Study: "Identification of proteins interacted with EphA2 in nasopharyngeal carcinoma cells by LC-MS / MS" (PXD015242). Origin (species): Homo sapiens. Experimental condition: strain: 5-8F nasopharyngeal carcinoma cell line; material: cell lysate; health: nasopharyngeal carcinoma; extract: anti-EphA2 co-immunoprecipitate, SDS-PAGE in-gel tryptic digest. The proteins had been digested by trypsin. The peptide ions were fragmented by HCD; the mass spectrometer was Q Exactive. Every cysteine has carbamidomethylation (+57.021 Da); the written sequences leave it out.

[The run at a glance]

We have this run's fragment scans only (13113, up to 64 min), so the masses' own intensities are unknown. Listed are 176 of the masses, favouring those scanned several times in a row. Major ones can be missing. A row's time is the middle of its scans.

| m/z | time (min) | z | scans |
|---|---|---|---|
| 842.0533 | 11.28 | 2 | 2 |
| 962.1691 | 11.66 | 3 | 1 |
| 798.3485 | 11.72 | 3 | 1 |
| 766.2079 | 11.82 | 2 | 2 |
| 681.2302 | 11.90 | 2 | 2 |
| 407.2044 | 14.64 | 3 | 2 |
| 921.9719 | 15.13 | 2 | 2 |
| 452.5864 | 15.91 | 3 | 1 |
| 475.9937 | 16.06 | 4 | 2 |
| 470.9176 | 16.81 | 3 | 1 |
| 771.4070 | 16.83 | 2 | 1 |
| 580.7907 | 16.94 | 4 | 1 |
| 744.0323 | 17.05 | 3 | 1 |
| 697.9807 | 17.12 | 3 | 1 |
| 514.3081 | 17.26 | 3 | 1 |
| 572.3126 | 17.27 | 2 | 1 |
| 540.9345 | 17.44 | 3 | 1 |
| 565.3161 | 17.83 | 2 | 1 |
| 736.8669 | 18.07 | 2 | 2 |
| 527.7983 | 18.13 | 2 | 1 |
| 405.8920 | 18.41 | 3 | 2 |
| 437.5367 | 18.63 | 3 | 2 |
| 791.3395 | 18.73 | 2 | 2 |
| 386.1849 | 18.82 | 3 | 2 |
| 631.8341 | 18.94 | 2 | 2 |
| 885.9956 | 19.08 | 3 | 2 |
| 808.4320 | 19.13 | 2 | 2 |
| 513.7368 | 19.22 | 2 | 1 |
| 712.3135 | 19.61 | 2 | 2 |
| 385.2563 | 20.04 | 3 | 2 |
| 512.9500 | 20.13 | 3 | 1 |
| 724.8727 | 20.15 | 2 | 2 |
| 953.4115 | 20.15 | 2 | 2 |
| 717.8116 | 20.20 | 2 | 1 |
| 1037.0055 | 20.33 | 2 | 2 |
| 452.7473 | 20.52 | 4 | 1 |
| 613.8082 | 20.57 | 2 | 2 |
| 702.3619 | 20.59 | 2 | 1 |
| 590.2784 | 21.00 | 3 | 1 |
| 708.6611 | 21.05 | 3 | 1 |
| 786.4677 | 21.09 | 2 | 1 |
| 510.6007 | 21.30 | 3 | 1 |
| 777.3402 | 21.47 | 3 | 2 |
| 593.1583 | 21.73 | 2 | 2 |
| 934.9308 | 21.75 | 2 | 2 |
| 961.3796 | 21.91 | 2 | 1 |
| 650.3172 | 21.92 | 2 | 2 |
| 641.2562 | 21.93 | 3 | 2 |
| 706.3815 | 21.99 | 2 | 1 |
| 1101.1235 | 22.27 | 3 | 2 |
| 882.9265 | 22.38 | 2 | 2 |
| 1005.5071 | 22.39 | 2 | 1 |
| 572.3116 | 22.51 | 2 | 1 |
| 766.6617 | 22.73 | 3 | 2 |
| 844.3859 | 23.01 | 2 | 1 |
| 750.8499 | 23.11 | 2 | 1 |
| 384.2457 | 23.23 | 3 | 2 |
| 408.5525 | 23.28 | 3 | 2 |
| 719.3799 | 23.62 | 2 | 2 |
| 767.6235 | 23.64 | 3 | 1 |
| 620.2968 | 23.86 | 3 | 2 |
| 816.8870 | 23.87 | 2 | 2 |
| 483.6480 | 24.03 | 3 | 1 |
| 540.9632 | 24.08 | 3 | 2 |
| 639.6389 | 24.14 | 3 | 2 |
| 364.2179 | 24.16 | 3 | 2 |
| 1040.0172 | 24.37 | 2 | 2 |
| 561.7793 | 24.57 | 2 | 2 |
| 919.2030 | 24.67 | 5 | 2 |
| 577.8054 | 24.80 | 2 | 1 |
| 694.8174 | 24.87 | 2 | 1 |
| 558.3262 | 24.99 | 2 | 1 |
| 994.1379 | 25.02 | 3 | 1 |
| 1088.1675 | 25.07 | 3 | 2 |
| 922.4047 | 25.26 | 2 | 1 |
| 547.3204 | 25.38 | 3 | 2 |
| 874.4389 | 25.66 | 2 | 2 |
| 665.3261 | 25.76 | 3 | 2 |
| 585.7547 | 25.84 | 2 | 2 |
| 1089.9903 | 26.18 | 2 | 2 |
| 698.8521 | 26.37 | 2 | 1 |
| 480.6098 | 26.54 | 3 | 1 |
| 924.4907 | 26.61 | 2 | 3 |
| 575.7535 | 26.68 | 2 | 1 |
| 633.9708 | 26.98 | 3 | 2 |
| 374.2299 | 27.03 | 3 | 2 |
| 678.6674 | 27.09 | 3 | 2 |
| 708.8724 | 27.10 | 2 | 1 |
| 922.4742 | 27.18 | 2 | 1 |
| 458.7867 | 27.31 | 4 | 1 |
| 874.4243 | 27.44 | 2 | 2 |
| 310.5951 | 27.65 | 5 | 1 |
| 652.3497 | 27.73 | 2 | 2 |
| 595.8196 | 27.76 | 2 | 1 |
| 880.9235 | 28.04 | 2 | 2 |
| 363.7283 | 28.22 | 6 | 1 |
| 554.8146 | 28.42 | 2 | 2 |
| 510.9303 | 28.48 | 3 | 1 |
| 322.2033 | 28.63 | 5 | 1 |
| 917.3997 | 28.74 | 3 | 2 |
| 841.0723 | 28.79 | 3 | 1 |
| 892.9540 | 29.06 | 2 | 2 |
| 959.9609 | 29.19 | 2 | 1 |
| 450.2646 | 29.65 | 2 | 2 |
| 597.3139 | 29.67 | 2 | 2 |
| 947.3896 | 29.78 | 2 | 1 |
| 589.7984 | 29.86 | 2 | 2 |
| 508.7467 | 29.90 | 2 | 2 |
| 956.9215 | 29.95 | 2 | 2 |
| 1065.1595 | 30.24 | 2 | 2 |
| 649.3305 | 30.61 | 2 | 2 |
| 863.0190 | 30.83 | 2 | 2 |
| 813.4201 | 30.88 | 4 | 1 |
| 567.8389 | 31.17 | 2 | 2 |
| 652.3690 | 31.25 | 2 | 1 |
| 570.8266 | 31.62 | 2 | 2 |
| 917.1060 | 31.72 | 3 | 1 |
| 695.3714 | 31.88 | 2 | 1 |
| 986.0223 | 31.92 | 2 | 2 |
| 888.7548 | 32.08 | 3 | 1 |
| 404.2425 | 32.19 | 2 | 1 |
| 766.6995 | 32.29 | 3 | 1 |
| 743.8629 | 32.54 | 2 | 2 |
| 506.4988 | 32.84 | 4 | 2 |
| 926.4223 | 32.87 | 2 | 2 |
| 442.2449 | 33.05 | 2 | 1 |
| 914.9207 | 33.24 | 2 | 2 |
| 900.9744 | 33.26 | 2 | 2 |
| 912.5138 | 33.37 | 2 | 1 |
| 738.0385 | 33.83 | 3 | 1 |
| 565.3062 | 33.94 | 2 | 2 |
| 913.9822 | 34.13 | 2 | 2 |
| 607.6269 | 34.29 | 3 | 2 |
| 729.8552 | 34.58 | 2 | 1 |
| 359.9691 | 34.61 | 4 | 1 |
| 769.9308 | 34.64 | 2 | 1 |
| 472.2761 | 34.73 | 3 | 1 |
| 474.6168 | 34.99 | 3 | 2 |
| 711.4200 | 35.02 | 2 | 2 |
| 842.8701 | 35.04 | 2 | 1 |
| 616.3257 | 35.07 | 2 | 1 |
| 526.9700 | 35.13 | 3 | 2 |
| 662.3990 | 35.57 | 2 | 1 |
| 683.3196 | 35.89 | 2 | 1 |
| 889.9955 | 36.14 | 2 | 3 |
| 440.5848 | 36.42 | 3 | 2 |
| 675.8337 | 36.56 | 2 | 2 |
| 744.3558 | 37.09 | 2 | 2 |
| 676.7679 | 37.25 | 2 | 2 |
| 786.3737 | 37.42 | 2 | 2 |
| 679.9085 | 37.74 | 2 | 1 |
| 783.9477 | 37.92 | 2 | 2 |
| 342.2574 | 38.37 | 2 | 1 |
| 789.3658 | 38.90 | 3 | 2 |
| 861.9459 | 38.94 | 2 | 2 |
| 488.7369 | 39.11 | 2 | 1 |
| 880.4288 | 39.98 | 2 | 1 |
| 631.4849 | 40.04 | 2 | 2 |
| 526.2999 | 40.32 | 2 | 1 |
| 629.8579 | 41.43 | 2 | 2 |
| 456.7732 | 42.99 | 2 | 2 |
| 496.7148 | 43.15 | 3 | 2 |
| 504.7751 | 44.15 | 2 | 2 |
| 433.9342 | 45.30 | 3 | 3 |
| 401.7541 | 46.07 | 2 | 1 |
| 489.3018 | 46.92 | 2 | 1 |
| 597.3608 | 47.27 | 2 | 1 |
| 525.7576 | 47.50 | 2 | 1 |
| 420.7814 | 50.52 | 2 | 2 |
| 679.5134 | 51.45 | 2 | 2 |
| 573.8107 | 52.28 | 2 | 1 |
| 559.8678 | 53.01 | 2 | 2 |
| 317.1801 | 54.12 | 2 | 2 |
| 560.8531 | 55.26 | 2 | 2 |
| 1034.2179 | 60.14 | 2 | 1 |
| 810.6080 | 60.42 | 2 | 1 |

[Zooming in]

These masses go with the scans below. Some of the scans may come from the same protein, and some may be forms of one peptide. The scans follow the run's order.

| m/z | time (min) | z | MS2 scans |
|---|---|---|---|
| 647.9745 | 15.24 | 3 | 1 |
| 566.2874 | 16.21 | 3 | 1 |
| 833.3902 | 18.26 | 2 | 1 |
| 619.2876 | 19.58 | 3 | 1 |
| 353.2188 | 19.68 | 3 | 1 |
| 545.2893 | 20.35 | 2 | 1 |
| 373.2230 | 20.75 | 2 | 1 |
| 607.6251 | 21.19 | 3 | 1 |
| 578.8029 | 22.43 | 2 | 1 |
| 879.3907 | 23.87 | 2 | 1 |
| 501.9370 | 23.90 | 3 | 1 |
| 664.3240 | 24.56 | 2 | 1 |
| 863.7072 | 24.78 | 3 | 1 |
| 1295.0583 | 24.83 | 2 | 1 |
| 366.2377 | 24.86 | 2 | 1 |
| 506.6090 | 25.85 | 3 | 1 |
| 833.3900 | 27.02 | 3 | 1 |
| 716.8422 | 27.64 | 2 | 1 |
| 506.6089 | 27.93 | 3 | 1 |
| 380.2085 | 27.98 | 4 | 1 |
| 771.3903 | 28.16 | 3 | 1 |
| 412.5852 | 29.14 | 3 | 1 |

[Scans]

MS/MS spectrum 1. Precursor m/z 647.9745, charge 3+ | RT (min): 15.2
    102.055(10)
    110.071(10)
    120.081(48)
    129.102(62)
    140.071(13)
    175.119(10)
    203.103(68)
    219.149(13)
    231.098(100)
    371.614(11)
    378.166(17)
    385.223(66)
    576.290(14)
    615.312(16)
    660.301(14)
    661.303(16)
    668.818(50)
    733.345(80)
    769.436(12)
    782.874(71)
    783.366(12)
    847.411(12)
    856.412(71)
Peaks accounted for: {"175.119": "y1 +R", "769.436": "y6", "385.223": "y6++", "668.818": "y11++", "733.345": "y12++ +E", "782.874": "y13++ +V", "856.412": "y14++ +F", "231.098": "b2 +TE", "378.166": "b3 +F", "660.301": "y11-NH3++", "847.411": "y14-H2O++", "203.103": "a2", "102.055": "immonium E", "110.071": "immonium H", "120.081": "immonium F"}
Best hit: TEFVEGEEHDHRITSR
Match confidence: 0.90
From: Kinesin-like protein KIF14 (KIF14, Q15058)

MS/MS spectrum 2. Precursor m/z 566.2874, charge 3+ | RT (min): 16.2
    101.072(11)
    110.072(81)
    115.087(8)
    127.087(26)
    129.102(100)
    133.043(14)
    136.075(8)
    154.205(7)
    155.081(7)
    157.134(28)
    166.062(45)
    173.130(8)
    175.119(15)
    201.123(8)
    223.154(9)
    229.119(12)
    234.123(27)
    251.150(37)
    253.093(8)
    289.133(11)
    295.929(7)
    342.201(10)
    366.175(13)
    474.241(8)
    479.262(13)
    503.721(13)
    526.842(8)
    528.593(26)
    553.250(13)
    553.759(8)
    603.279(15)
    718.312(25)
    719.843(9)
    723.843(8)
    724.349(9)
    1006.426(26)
Peaks accounted for: {"175.119": "y1 +R", "474.241": "y4 +NGQ", "603.279": "y5 +E", "718.312": "y6 +D", "1006.426": "y8 +CK", "503.721": "y8++", "553.250": "y9++ +V", "723.843": "y12++ +DLL", "528.593": "y13+++ +H", "251.150": "b2 +IH", "366.175": "b3 +D", "479.262": "b4 +L", "223.154": "a2", "201.123": "internal-DL-CO", "229.119": "internal-DL", "253.093": "internal-HD", "289.133": "internal-CK", "342.201": "internal-DLL", "101.072": "immonium Q", "110.072": "immonium H", "133.043": "immonium C(cam)", "724.349": "y12++ isotope"}
Best hit: IHDLLVCKDENGQR
Match confidence: 0.99
From: Kinesin-like protein KIF14 (KIF14, Q15058)

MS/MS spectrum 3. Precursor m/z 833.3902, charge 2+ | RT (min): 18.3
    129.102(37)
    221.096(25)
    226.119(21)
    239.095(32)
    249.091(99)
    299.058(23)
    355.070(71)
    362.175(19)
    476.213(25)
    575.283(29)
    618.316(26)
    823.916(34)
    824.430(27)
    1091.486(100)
Peaks accounted for: {"618.316": "y6", "1091.486": "y11", "249.091": "b2 +M(+15.99)T", "362.175": "b3 +L", "476.213": "b4 +N", "575.283": "b5 +V", "129.102": "y1-H2O", "221.096": "a2"}
Best hit: M(+15.99)TLNVGGETENNGVSK
Match confidence: 0.90
From: Kinesin-like protein KIF14 (KIF14, Q15058)

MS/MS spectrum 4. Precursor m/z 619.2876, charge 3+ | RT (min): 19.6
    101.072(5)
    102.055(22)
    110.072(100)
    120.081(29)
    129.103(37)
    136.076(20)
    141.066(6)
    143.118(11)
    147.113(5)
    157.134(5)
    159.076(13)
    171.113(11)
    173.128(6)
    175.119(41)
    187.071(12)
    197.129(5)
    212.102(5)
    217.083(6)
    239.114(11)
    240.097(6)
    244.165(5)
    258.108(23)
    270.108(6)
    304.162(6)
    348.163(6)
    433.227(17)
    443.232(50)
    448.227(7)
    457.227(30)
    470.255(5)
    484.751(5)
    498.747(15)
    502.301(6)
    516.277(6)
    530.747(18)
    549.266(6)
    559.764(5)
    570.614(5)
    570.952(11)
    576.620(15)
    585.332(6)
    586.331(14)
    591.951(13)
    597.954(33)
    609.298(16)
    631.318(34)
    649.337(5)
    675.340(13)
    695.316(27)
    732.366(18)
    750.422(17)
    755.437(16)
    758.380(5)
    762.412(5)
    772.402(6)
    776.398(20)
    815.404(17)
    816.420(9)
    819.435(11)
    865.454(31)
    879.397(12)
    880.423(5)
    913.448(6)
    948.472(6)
Peaks accounted for: {"175.119": "y1 +R", "695.316": "y5", "348.163": "y5++", "433.227": "b3 +FER", "675.340": "b5 +LE", "776.398": "b6 +T", "913.448": "b7 +H", "457.227": "b7++", "530.747": "b8++ +M(+15.99)", "631.318": "y5-CH4SO", "732.366": "y6-CH4SO", "879.397": "y7-CH4SO", "758.380": "b6-H2O", "448.227": "b7-H2O++", "597.954": "precursor-CH4SO+++", "102.055": "immonium E", "110.072": "immonium H", "120.081": "immonium F"}
Best hit: FERLETHM(+15.99)TPEM(+15.99)FR
Match confidence: 0.99
From: ATP-dependent RNA helicase A (DHX9, Q08211)

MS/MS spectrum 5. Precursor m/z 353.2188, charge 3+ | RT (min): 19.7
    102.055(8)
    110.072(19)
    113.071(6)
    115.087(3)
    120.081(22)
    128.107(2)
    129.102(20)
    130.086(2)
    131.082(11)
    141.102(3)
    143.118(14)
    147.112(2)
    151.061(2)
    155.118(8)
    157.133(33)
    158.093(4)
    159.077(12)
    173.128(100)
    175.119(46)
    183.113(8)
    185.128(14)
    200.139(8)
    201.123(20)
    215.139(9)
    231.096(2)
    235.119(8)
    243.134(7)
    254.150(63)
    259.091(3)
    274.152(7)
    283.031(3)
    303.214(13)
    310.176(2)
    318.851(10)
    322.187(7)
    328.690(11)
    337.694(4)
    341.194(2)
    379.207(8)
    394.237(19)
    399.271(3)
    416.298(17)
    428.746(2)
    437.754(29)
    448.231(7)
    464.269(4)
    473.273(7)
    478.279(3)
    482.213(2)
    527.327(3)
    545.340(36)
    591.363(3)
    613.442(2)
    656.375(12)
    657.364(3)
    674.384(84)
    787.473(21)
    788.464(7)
Peaks accounted for: {"147.112": "y1 +K", "303.214": "y2 +R", "545.340": "y4 +LE", "674.384": "y5 +E", "337.694": "y5++", "787.473": "y6 +L", "394.237": "y6++", "200.139": "b2 +AK", "129.102": "y1-H2O", "130.086": "y1-NH3", "527.327": "y4-H2O", "656.375": "y5-H2O", "328.690": "y5-H2O++", "183.113": "b2-NH3", "254.150": "b3-NH3", "102.055": "immonium E"}
Best hit: AKALELERK
Match confidence: 0.85
Runners-up: AKALEELRK, probability 0.10
Two adjacent residues could be the other way round.
From: Apolipoprotein L6 (APOL6, Q9BWW8)

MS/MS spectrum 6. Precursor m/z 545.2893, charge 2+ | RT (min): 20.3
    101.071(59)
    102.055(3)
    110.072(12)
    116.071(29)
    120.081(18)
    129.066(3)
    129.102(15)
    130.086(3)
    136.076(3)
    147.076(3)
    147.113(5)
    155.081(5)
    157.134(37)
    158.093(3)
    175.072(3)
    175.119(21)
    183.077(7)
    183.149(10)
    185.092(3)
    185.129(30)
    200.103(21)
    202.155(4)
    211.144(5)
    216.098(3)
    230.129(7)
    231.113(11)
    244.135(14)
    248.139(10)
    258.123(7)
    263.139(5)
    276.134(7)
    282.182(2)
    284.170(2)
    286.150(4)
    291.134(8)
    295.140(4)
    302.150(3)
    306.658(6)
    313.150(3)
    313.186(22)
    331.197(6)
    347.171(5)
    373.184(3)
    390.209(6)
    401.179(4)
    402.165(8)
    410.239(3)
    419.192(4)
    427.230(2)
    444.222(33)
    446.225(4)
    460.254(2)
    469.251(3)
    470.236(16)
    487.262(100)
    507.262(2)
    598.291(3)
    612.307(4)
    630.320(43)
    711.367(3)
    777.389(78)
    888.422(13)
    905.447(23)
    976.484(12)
Peaks accounted for: {"175.119": "y1 +R", "390.209": "y3 +SQ", "487.262": "y4 +P", "244.135": "y4++", "630.320": "y5 +E(+14.02)", "777.389": "y6 +F", "905.447": "y7 +Q", "976.484": "y8 +A", "185.129": "b2 +LA", "313.186": "b3 +Q", "460.254": "b4 +F", "158.093": "y1-NH3", "286.150": "y2-NH3", "373.184": "y3-NH3", "469.251": "y4-H2O", "470.236": "y4-NH3", "612.307": "y5-H2O", "306.658": "y5-H2O++", "888.422": "y7-NH3", "444.222": "y7-H2O++", "157.134": "a2", "185.092": "internal-PS", "200.103": "internal-AQ", "216.098": "internal-SQ", "248.139": "internal-QF-CO", "263.139": "internal-FE(+14.02)-CO", "276.134": "internal-QF", "291.134": "internal-FE(+14.02)", "295.140": "internal-PSQ-H2O", "313.150": "internal-PSQ", "347.171": "internal-AQF", "401.179": "internal-QFE(+14.02)-H2O", "419.192": "internal-QFE(+14.02)", "101.071": "immonium Q", "120.081": "immonium F"}
Best hit: LAQFE(+14.02)PSQR
Match confidence: 0.90
From: ATP-dependent RNA helicase A (DHX9, Q08211)

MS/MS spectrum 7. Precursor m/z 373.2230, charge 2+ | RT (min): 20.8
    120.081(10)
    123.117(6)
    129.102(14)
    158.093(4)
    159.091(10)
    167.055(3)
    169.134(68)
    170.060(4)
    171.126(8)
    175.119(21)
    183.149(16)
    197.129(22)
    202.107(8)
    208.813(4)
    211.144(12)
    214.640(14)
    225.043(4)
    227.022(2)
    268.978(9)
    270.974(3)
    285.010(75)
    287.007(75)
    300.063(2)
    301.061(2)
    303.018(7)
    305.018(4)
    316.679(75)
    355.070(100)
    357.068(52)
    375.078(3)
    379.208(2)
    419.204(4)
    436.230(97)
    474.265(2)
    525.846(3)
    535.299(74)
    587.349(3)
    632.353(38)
Peaks accounted for: {"175.119": "y1 +R", "379.208": "y3 +GF", "436.230": "y4 +G", "535.299": "y5 +V", "632.353": "y6 +P", "316.679": "y6++", "211.144": "b2 +LP", "158.093": "y1-NH3", "419.204": "y4-NH3", "183.149": "a2", "169.134": "internal-PV-CO", "197.129": "internal-PV", "120.081": "immonium F"}
Best hit: LPVGGFR
Match confidence: 0.99
From: E3 ubiquitin-protein ligase TRIP12 (TRIP12, Q14669)

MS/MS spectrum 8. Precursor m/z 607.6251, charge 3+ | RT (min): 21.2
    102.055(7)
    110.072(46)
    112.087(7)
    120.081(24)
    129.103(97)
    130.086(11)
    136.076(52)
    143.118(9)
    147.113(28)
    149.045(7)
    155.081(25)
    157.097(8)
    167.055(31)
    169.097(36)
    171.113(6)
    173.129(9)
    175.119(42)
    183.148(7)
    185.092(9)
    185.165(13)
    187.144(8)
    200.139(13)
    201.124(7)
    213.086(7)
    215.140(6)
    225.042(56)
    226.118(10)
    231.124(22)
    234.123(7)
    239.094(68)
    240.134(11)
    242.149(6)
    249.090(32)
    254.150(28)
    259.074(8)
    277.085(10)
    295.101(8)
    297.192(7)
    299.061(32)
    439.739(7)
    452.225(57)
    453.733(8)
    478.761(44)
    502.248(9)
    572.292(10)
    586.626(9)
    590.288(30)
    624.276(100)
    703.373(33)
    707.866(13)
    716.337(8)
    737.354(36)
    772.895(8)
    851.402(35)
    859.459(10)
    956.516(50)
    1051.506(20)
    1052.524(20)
Peaks accounted for: {"175.119": "y1 +R", "452.225": "y3 +YN", "624.276": "y5 +GD", "737.354": "y6 +I", "851.402": "y7 +N", "772.895": "y13++", "277.085": "b2 +M(+15.99)E", "213.086": "b2-CH4SO", "259.074": "b2-H2O", "249.090": "a2", "102.055": "immonium E", "110.072": "immonium H", "112.087": "immonium R-NH3", "136.076": "immonium Y"}
Best hit: M(+15.99)EIDKHSLNIGDYNR
Match confidence: 0.99
From: Trinucleotide repeat-containing gene 6A protein (TNRC6A, Q8NDV7)
Probably mixed in: VSAPGVLTAQDR (2+), giving y5 590.288, y6 703.373, y8 859.459, y9 956.516

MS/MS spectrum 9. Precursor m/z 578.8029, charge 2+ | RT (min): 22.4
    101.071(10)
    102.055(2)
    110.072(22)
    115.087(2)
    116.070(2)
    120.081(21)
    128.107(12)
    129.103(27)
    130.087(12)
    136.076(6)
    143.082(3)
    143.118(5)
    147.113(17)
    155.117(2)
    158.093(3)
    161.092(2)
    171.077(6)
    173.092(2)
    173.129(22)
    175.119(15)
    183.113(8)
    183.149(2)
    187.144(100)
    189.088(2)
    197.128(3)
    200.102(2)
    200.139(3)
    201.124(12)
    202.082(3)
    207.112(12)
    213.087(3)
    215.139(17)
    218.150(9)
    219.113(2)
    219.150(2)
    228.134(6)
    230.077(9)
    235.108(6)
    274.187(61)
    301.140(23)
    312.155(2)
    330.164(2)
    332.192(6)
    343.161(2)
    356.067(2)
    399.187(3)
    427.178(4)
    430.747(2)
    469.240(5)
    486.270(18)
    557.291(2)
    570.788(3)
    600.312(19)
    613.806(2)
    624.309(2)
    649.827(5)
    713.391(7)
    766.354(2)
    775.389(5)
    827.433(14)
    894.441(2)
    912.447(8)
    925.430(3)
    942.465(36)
Peaks accounted for: {"175.119": "y1 +R", "274.187": "y2 +V", "486.270": "y4 +PD", "600.312": "y5 +N", "713.391": "y6 +L", "827.433": "y7 +N", "942.465": "y8 +D", "215.139": "b2 +TL", "330.164": "b3 +D", "557.291": "b5 +NL", "158.093": "y1-NH3", "469.240": "y4-NH3", "925.430": "y8-NH3", "197.128": "b2-H2O", "312.155": "b3-H2O", "427.178": "b4-NH3", "187.144": "a2", "200.139": "internal-NL-CO", "202.082": "internal-DN-CO", "213.087": "internal-PD", "228.134": "internal-NL", "230.077": "internal-DN", "343.161": "internal-LDN"}
Best hit: TLDNLNPDVR
Match confidence: 0.99
From: Transcription initiation factor TFIID subunit 2 (TAF2, Q6P1X5)

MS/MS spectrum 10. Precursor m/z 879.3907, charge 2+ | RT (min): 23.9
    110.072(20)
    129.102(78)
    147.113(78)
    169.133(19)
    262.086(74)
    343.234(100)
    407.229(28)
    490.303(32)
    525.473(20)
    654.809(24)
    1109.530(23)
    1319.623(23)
Peaks accounted for: {"147.113": "y1 +K", "343.234": "y3 +PV", "490.303": "y4 +F", "1109.530": "y9", "262.086": "b2 +M(+15.99)N", "129.102": "y1-H2O"}
Best hit: M(+15.99)NNCLSQM(+15.99)EQFPVK
Match confidence: 0.90
From: E3 ubiquitin-protein ligase TRIP12 (TRIP12, Q14669)

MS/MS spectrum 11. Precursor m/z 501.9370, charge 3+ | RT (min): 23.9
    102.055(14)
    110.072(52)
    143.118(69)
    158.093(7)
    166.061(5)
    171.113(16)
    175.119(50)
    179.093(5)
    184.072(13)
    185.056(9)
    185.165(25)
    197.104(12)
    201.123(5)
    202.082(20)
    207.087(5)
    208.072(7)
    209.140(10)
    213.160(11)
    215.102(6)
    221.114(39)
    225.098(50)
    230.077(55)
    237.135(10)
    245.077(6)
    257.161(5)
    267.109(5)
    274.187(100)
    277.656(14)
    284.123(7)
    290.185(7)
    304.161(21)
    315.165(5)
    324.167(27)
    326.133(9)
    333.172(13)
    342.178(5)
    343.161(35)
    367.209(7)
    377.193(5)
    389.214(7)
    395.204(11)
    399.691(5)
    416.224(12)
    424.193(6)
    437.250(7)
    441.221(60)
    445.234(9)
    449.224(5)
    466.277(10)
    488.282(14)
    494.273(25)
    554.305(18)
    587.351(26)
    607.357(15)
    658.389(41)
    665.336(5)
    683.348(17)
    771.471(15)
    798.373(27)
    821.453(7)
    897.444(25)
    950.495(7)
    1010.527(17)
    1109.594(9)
Peaks accounted for: {"175.119": "y1 +R", "304.161": "y2 +E", "441.221": "y3 +H", "221.114": "y3++", "554.305": "y4 +I", "277.656": "y4++", "683.348": "y5 +E", "342.178": "y5++", "798.373": "y6 +D", "399.691": "y6++", "897.444": "y7 +V", "449.224": "y7++", "1010.527": "y8 +I", "1109.594": "y9 +V", "416.224": "y10+++ +H", "445.234": "y11+++ +S", "171.113": "b2 +GI", "395.204": "b4 +SH", "494.273": "b5 +V", "607.357": "b6 +I", "821.453": "b8 +VD", "950.495": "b9 +E", "158.093": "y1-NH3", "424.193": "y3-NH3", "333.172": "y5-H2O++", "377.193": "b4-H2O", "143.118": "a2", "367.209": "a4", "466.277": "a5", "185.165": "internal-VI-CO", "197.104": "internal-SH-CO", "201.123": "internal-IS", "207.087": "internal-SH-H2O", "209.140": "internal-HV-CO", "213.160": "internal-VI", "215.102": "internal-VD", "225.098": "internal-SH", "237.135": "internal-HV", "245.077": "internal-DE", "267.109": "internal-HE", "324.167": "internal-SHV", "437.250": "internal-ISHV", "102.055": "immonium E", "110.072": "immonium H"}
Best hit: GISHVIVDEIHER
Match confidence: 0.99
From: ATP-dependent RNA helicase A (DHX9, Q08211)

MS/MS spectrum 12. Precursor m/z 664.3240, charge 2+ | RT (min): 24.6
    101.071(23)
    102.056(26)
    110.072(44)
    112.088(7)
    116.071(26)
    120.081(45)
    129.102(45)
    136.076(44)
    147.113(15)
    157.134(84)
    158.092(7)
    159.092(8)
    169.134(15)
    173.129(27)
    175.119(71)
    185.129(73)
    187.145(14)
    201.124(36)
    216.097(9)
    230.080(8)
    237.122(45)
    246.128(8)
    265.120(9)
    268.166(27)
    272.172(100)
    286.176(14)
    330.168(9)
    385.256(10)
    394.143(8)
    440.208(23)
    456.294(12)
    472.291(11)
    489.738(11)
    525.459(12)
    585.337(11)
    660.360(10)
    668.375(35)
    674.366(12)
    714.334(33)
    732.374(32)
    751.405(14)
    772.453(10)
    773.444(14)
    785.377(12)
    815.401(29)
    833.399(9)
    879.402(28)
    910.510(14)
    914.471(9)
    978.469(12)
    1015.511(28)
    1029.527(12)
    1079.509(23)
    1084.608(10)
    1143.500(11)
Peaks accounted for: {"175.119": "y1 +R", "272.172": "y2 +P", "385.256": "y3 +L", "456.294": "y4 +A", "585.337": "y5 +E", "732.374": "y6 +M(+15.99)", "879.402": "y7 +M(+15.99)", "440.208": "y7++", "185.129": "b2 +AL", "286.176": "b3 +T", "158.092": "y1-NH3", "668.375": "y6-CH4SO", "978.469": "y8-CH4SO", "268.166": "b3-H2O", "157.134": "a2", "237.122": "internal-TY-CO", "265.120": "internal-TY", "102.056": "immonium E", "112.088": "immonium R-NH3", "136.076": "immonium Y"}
Best hit: ALTYM(+15.99)M(+15.99)EALPR
Match confidence: 0.99
From: E3 ubiquitin-protein ligase TRIP12 (TRIP12, Q14669)

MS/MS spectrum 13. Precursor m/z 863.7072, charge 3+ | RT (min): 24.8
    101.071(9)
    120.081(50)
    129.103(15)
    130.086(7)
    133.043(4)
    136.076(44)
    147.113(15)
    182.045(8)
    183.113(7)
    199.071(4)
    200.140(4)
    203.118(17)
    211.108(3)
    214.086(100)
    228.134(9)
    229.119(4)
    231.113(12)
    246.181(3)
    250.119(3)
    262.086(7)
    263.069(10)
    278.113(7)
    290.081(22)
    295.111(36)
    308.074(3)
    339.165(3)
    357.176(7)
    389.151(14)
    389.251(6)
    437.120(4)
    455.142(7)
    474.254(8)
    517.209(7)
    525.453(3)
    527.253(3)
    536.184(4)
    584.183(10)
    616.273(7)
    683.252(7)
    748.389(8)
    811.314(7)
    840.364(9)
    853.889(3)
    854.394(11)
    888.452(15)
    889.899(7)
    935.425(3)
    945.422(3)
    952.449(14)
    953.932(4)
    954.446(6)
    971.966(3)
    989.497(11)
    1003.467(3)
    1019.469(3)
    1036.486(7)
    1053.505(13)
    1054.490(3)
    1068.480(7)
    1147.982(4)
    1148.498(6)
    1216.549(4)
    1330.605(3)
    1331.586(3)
Peaks accounted for: {"147.113": "y1 +K", "389.251": "y3 +NK", "748.389": "y7", "952.449": "y9 +GM(+15.99)", "1053.505": "y10 +T", "527.253": "y10++", "1216.549": "y11 +Y", "1330.605": "y12 +N", "840.364": "y15++ +EGY", "889.899": "y16++ +V", "953.932": "y17++ +Q", "1003.467": "y18++ +V", "295.111": "b2 +FM(+15.99)", "455.142": "b3 +C", "584.183": "b4 +E", "683.252": "b5 +V", "811.314": "b6 +Q", "129.103": "y1-H2O", "130.086": "y1-NH3", "888.452": "y9-CH4SO", "935.425": "y9-NH3", "989.497": "y10-CH4SO", "1036.486": "y10-NH3", "945.422": "y17-NH3++", "231.113": "b2-CH4SO", "200.140": "internal-VQ-CO", "211.108": "internal-EV-H2O", "228.134": "internal-VQ", "229.119": "internal-EV", "250.119": "internal-YN-CO", "262.086": "internal-GM(+15.99)G", "278.113": "internal-YN", "290.081": "internal-CE", "308.074": "internal-M(+15.99)C", "339.165": "internal-EVQ-H2O", "357.176": "internal-EVQ", "389.151": "internal-CEV", "517.209": "internal-CEVQ", "536.184": "internal-M(+15.99)CEV", "101.071": "immonium Q", "120.081": "immonium F", "133.043": "immonium C(cam)", "136.076": "immonium Y"}
Best hit: FM(+15.99)CEVQVEGYNYTGM(+15.99)GNSTNKK
Match confidence: 0.99
From: ATP-dependent RNA helicase A (DHX9, Q08211)

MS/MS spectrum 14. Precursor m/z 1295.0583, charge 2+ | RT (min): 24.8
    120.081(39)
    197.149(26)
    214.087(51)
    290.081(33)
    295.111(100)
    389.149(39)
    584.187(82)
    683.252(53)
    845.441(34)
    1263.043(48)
Same neutral mass as scan 13, at another charge and at about the same time. Shared peaks include scan 13's b2, b4 and b5.
Peaks accounted for: {"295.111": "b2 +FM(+15.99)", "584.187": "b4 +CE", "683.252": "b5 +V", "290.081": "internal-CE", "389.149": "internal-CEV", "120.081": "immonium F"}
Best hit: FM(+15.99)CEVQVEGYNYTGM(+15.99)GNSTNKK
Match confidence: 0.60
Runners-up: other, probability 0.40
From: ATP-dependent RNA helicase A (DHX9, Q08211), if the peptide is right

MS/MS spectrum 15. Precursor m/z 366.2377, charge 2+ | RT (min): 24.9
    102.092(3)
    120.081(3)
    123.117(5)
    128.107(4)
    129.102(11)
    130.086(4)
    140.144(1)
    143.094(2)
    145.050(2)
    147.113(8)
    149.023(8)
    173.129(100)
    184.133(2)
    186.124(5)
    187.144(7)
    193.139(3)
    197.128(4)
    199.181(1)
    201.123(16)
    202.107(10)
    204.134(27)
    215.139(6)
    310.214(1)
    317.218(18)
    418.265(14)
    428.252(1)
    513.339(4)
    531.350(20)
Peaks accounted for: {"147.113": "y1 +K", "204.134": "y2 +G", "317.218": "y3 +L", "418.265": "y4 +T", "531.350": "y5 +L", "201.123": "b2 +SL", "129.102": "y1-H2O", "130.086": "y1-NH3", "186.124": "y2-H2O", "513.339": "y5-H2O", "173.129": "a2", "187.144": "internal-LT-CO", "197.128": "internal-LT-H2O", "215.139": "internal-LT"}
Best hit: SLLTLGK
Match confidence: 0.99
From: Kinesin-like protein KIF14 (KIF14, Q15058) (or a close relative)

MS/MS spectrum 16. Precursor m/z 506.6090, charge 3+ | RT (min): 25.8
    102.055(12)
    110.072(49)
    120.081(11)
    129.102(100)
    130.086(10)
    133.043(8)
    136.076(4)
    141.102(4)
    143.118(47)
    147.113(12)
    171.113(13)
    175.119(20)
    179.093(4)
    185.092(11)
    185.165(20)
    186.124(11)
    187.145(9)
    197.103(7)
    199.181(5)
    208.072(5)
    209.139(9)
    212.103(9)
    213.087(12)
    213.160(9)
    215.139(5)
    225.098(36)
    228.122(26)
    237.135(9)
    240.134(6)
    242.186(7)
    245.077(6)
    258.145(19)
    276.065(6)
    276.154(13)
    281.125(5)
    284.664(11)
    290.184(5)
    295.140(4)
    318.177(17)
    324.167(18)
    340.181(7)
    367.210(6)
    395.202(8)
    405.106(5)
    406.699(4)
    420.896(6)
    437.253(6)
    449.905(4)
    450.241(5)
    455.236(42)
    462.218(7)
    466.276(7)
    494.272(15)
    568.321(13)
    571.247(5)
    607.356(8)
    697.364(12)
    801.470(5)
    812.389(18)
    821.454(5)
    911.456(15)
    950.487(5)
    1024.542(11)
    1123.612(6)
Compared with scan 11, the neutral mass is about 14.02 Da heavier. Recurring here: scan 11's b2, b4, b5, b6, b8, b9 and y1. Shifted by that mass, divided by the ion's charge: scan 11's y2 to 318.177, y3 to 455.236, y3++ to 228.122, y4 to 568.321, y4++ to 284.664.
Peaks accounted for: {"175.119": "y1 +R", "318.177": "y2 +E(+14.02)", "455.236": "y3 +H", "228.122": "y3++", "568.321": "y4 +I", "284.664": "y4++", "697.364": "y5 +E", "812.389": "y6 +D", "406.699": "y6++", "911.456": "y7 +V", "1024.542": "y8 +I", "1123.612": "y9 +V", "420.896": "y10+++ +H", "449.905": "y11+++ +S", "171.113": "b2 +GI", "258.145": "b3 +S", "395.202": "b4 +H", "494.272": "b5 +V", "607.356": "b6 +I", "821.454": "b8 +VD", "950.487": "b9 +E", "276.154": "y4-NH3++", "340.181": "y5-H2O++", "240.134": "b3-H2O", "143.118": "a2", "367.210": "a4", "466.276": "a5", "185.165": "internal-VI-CO", "197.103": "internal-SH-CO", "209.139": "internal-HV-CO", "213.160": "internal-VI", "225.098": "internal-SH", "237.135": "internal-HV", "245.077": "internal-DE", "281.125": "internal-HE(+14.02)", "324.167": "internal-SHV", "437.253": "internal-ISHV", "102.055": "immonium E", "110.072": "immonium H", "450.241": "y11+++ isotope"}
Best hit: GISHVIVDEIHE(+14.02)R
Match confidence: 0.90
From: ATP-dependent RNA helicase A (DHX9, Q08211)

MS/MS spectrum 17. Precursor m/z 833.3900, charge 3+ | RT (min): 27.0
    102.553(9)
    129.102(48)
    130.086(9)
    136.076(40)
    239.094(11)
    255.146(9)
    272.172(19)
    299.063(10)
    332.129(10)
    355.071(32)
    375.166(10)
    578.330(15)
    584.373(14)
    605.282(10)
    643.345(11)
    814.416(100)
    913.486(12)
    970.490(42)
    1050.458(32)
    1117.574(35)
Peaks accounted for: {"272.172": "y2 +PR", "643.345": "y6", "814.416": "y8 +GN", "913.486": "y9 +V", "1117.574": "y11 +FG", "375.166": "b3 +NPY", "1050.458": "b9", "255.146": "y2-NH3", "332.129": "internal-PSM(+15.99)", "136.076": "immonium Y"}
Best hit: NPYFDKNGNPSM(+15.99)FGVGNTAAQPR
Match confidence: 0.90
From: a variant or close relative of Trinucleotide repeat-containing gene 6A protein (TNRC6A, Q8NDV7)

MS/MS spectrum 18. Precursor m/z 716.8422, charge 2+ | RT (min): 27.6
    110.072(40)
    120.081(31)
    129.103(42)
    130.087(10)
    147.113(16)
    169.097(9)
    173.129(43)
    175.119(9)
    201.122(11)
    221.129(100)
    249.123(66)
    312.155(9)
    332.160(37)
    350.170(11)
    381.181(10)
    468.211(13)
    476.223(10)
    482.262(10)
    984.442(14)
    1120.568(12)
Peaks accounted for: {"147.113": "y1 +K", "381.181": "y3 +SM(+15.99)", "468.211": "y4 +S", "984.442": "y8", "249.123": "b2 +TF", "350.170": "b3 +T", "129.103": "y1-H2O", "130.087": "y1-NH3", "1120.568": "y10-CH4SO", "332.160": "b3-H2O", "221.129": "a2", "173.129": "internal-TV-CO", "201.122": "internal-TV", "120.081": "immonium F"}
Best hit: TFTVQTTWSSM(+15.99)K
Match confidence: 0.99
From: Kinesin-like protein KIF14 (KIF14, Q15058)

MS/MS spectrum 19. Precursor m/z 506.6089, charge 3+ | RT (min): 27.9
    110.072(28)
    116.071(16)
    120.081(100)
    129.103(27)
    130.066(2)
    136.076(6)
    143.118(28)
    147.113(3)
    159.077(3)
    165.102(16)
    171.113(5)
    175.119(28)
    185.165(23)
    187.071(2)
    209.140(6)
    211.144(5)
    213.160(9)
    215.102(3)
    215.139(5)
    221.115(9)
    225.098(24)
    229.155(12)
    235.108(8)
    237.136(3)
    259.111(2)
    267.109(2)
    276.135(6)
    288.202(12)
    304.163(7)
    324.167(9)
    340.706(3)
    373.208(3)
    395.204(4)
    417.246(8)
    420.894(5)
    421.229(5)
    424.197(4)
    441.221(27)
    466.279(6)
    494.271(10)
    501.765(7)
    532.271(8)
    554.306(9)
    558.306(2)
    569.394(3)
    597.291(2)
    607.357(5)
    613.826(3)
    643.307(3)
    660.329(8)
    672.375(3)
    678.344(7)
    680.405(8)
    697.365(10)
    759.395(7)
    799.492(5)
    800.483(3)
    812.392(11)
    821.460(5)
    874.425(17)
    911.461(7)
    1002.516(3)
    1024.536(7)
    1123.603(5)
The same precursor as scan 16, but 2 min later. A modification may sit on another residue here, which would move the fragments between the two sites. Recurring here: that scan's b8, y1, y5, y6, y7, y8, y9 and y10+++.
Peaks accounted for: {"175.119": "y1 +R", "304.163": "y2 +E", "441.221": "y3 +H", "221.115": "y3++", "554.306": "y4 +I", "697.365": "y5 +E(+14.02)", "812.392": "y6 +D", "911.461": "y7 +V", "1024.536": "y8 +I", "1123.603": "y9 +V", "420.894": "y10+++ +H", "171.113": "b2 +GI", "395.204": "b4 +SH", "494.271": "b5 +V", "607.357": "b6 +I", "821.460": "b8 +VD", "424.197": "y3-NH3", "143.118": "a2", "466.279": "a5", "324.167": "internal-SHV", "110.072": "immonium H", "421.229": "y10+++ isotope"}
Best hit: GISHVIVDE(+14.02)IHER
Match confidence: 0.90
From: ATP-dependent RNA helicase A (DHX9, Q08211)

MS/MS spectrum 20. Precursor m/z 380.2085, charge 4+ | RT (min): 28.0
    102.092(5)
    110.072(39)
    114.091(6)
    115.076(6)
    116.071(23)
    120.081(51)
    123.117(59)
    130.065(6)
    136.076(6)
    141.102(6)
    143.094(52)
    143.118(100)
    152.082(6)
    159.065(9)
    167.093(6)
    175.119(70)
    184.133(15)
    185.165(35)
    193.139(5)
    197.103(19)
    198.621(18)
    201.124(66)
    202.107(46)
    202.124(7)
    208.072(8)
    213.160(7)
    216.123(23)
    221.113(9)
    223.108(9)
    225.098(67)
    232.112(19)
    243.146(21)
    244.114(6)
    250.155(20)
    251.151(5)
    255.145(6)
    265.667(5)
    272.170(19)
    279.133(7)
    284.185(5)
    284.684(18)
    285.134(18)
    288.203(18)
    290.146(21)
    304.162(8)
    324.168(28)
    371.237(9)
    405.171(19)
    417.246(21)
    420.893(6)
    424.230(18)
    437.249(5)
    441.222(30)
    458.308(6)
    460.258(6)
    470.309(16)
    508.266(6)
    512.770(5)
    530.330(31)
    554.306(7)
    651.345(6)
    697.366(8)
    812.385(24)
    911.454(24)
Same neutral mass as scan 19, in a different charge state and at about the same time. The peaks in common include that scan's y2, y3, y3++, y4, y5, y6, y7 and y10+++.
Peaks accounted for: {"175.119": "y1 +R", "304.162": "y2 +E", "441.222": "y3 +H", "221.113": "y3++", "554.306": "y4 +I", "697.366": "y5 +E(+14.02)", "812.385": "y6 +D", "911.454": "y7 +V", "512.770": "y8++ +I", "420.893": "y10+++ +HV", "143.118": "a2", "324.168": "internal-SHV", "437.249": "internal-ISHV", "110.072": "immonium H"}
Best hit: GISHVIVDE(+14.02)IHER
Match confidence: 0.85
Runners-up: other, probability 0.15
From: ATP-dependent RNA helicase A (DHX9, Q08211)

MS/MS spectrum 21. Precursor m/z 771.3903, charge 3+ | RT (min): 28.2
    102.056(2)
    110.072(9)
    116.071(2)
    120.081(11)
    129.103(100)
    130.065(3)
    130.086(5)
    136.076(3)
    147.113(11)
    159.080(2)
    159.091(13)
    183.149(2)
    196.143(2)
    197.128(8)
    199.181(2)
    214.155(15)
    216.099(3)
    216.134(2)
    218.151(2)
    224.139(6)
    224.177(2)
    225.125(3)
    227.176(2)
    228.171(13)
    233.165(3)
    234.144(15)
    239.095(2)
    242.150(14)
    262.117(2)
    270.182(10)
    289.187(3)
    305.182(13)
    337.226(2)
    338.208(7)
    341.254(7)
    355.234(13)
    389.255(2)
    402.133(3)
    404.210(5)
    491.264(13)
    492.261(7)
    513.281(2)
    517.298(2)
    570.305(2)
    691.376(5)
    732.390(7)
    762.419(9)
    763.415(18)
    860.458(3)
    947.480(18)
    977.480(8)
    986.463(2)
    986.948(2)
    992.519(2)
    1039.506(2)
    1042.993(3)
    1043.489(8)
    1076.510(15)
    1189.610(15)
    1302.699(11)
Peaks accounted for: {"147.113": "y1 +K", "234.144": "y2 +S", "305.182": "y3 +A", "491.264": "y4 +W", "691.376": "y6 +TV", "762.419": "y7 +A", "1039.506": "y9 +NY", "986.463": "y17++", "1042.993": "y18++ +L", "228.171": "b2 +VK", "341.254": "b3 +L", "513.281": "b9++", "129.103": "y1-H2O", "130.086": "y1-NH3", "216.134": "y2-H2O", "389.255": "internal-KLF", "110.072": "immonium H", "120.081": "immonium F", "136.076": "immonium Y", "159.091": "immonium W"}
Best hit: VKLFTAHNNM(+15.99)TNYATVWASK
Match confidence: 0.99
From: ATP-dependent RNA helicase A (DHX9, Q08211)

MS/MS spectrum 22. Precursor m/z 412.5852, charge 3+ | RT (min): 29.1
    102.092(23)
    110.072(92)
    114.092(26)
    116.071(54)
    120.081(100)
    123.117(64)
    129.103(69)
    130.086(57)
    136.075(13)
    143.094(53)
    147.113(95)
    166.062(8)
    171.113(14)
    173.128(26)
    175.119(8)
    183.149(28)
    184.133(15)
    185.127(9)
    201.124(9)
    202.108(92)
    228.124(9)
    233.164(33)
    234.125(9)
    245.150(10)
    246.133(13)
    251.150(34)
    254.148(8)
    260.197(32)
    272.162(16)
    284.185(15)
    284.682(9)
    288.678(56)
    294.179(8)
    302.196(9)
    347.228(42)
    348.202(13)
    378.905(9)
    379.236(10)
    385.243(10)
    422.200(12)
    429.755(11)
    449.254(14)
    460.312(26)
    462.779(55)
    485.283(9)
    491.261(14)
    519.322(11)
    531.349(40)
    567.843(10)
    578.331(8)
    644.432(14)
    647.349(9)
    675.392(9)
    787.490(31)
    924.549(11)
Peaks accounted for: {"147.113": "y1 +K", "260.197": "y2 +I", "347.228": "y3 +S", "460.312": "y4 +L", "531.349": "y5 +A", "644.432": "y6 +I", "787.490": "y7 +E(+14.02)", "924.549": "y8 +H", "462.779": "y8++", "519.322": "y9++ +L", "567.843": "y10++ +P", "449.254": "b4", "129.103": "y1-H2O", "130.086": "y1-NH3", "385.243": "y7-H2O++", "294.179": "b3-H2O", "171.113": "a2", "254.148": "internal-ALS-H2O", "272.162": "internal-ALS", "348.202": "internal-PLH", "491.261": "internal-PLHE(+14.02)", "110.072": "immonium H"}
Best hit: TPLHE(+14.02)IALSIK
Match confidence: 0.90
From: ATP-dependent RNA helicase A (DHX9, Q08211)

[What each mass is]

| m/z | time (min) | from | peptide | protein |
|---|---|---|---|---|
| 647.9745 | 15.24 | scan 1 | TEFVEGEEHDHRITSR | KIF14 |
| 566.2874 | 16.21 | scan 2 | IHDLLVCKDENGQR | KIF14 |
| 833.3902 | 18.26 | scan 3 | M(+15.99)TLNVGGETENNGVSK | KIF14 |
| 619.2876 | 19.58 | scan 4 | FERLETHM(+15.99)TPEM(+15.99)FR | DHX9 |
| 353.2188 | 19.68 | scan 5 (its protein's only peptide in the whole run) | AKALELERK | APOL6 (rests on one peptide) |
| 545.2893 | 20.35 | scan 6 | LAQFE(+14.02)PSQR | DHX9 |
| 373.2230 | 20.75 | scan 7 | LPVGGFR | TRIP12 |
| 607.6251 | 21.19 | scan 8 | M(+15.99)EIDKHSLNIGDYNR | TNRC6A |
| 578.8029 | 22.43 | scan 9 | TLDNLNPDVR | TAF2 |
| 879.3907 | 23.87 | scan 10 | M(+15.99)NNCLSQM(+15.99)EQFPVK | TRIP12 |
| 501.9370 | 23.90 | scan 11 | GISHVIVDEIHER | DHX9 |
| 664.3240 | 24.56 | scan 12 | ALTYM(+15.99)M(+15.99)EALPR | TRIP12 |
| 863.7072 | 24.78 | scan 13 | FM(+15.99)CEVQVEGYNYTGM(+15.99)GNSTNKK | DHX9 |
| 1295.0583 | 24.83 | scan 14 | FM(+15.99)CEVQVEGYNYTGM(+15.99)GNSTNKK (uncertain) | DHX9, if the peptide is right |
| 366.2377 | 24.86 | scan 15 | SLLTLGK | KIF14 (or a close relative) |
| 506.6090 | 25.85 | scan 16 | GISHVIVDEIHE(+14.02)R | DHX9 |
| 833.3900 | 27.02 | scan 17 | NPYFDKNGNPSM(+15.99)FGVGNTAAQPR | a variant or close relative of TNRC6A |
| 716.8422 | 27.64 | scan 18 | TFTVQTTWSSM(+15.99)K | KIF14 |
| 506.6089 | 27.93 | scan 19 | GISHVIVDE(+14.02)IHER | DHX9 |
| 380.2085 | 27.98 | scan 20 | GISHVIVDE(+14.02)IHER | DHX9 |
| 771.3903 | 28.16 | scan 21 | VKLFTAHNNM(+15.99)TNYATVWASK | DHX9 |
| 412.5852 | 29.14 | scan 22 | TPLHE(+14.02)IALSIK | DHX9 |

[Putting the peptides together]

- Scans 1, 2, 3, 15 and 18: 5 peptides of Kinesin-like protein KIF14 (KIF14, Q15058). These scans cover residues 143-158, 502-515, 583-598, 629-635 and 1078-1089 of its 1648 residues. 1 of the peptides could also come from a close relative.
- Scans 4, 6, 11, 13, 16, 19, 20, 21 and 22: 6 peptides of ATP-dependent RNA helicase A (DHX9, Q08211). These scans cover residues 34-55, 315-323, 504-516, 736-755 and 782-806 of its 1270 residues. Scan 14 may belong here too.
- Scans 7, 10 and 12: 3 peptides of E3 ubiquitin-protein ligase TRIP12 (TRIP12, Q14669). These scans cover residues 504-514, 1222-1235 and 1924-1930 of its 1992 residues.
- Scans 8 and 17: 2 peptides of Trinucleotide repeat-containing gene 6A protein (TNRC6A, Q8NDV7) or of its close relatives.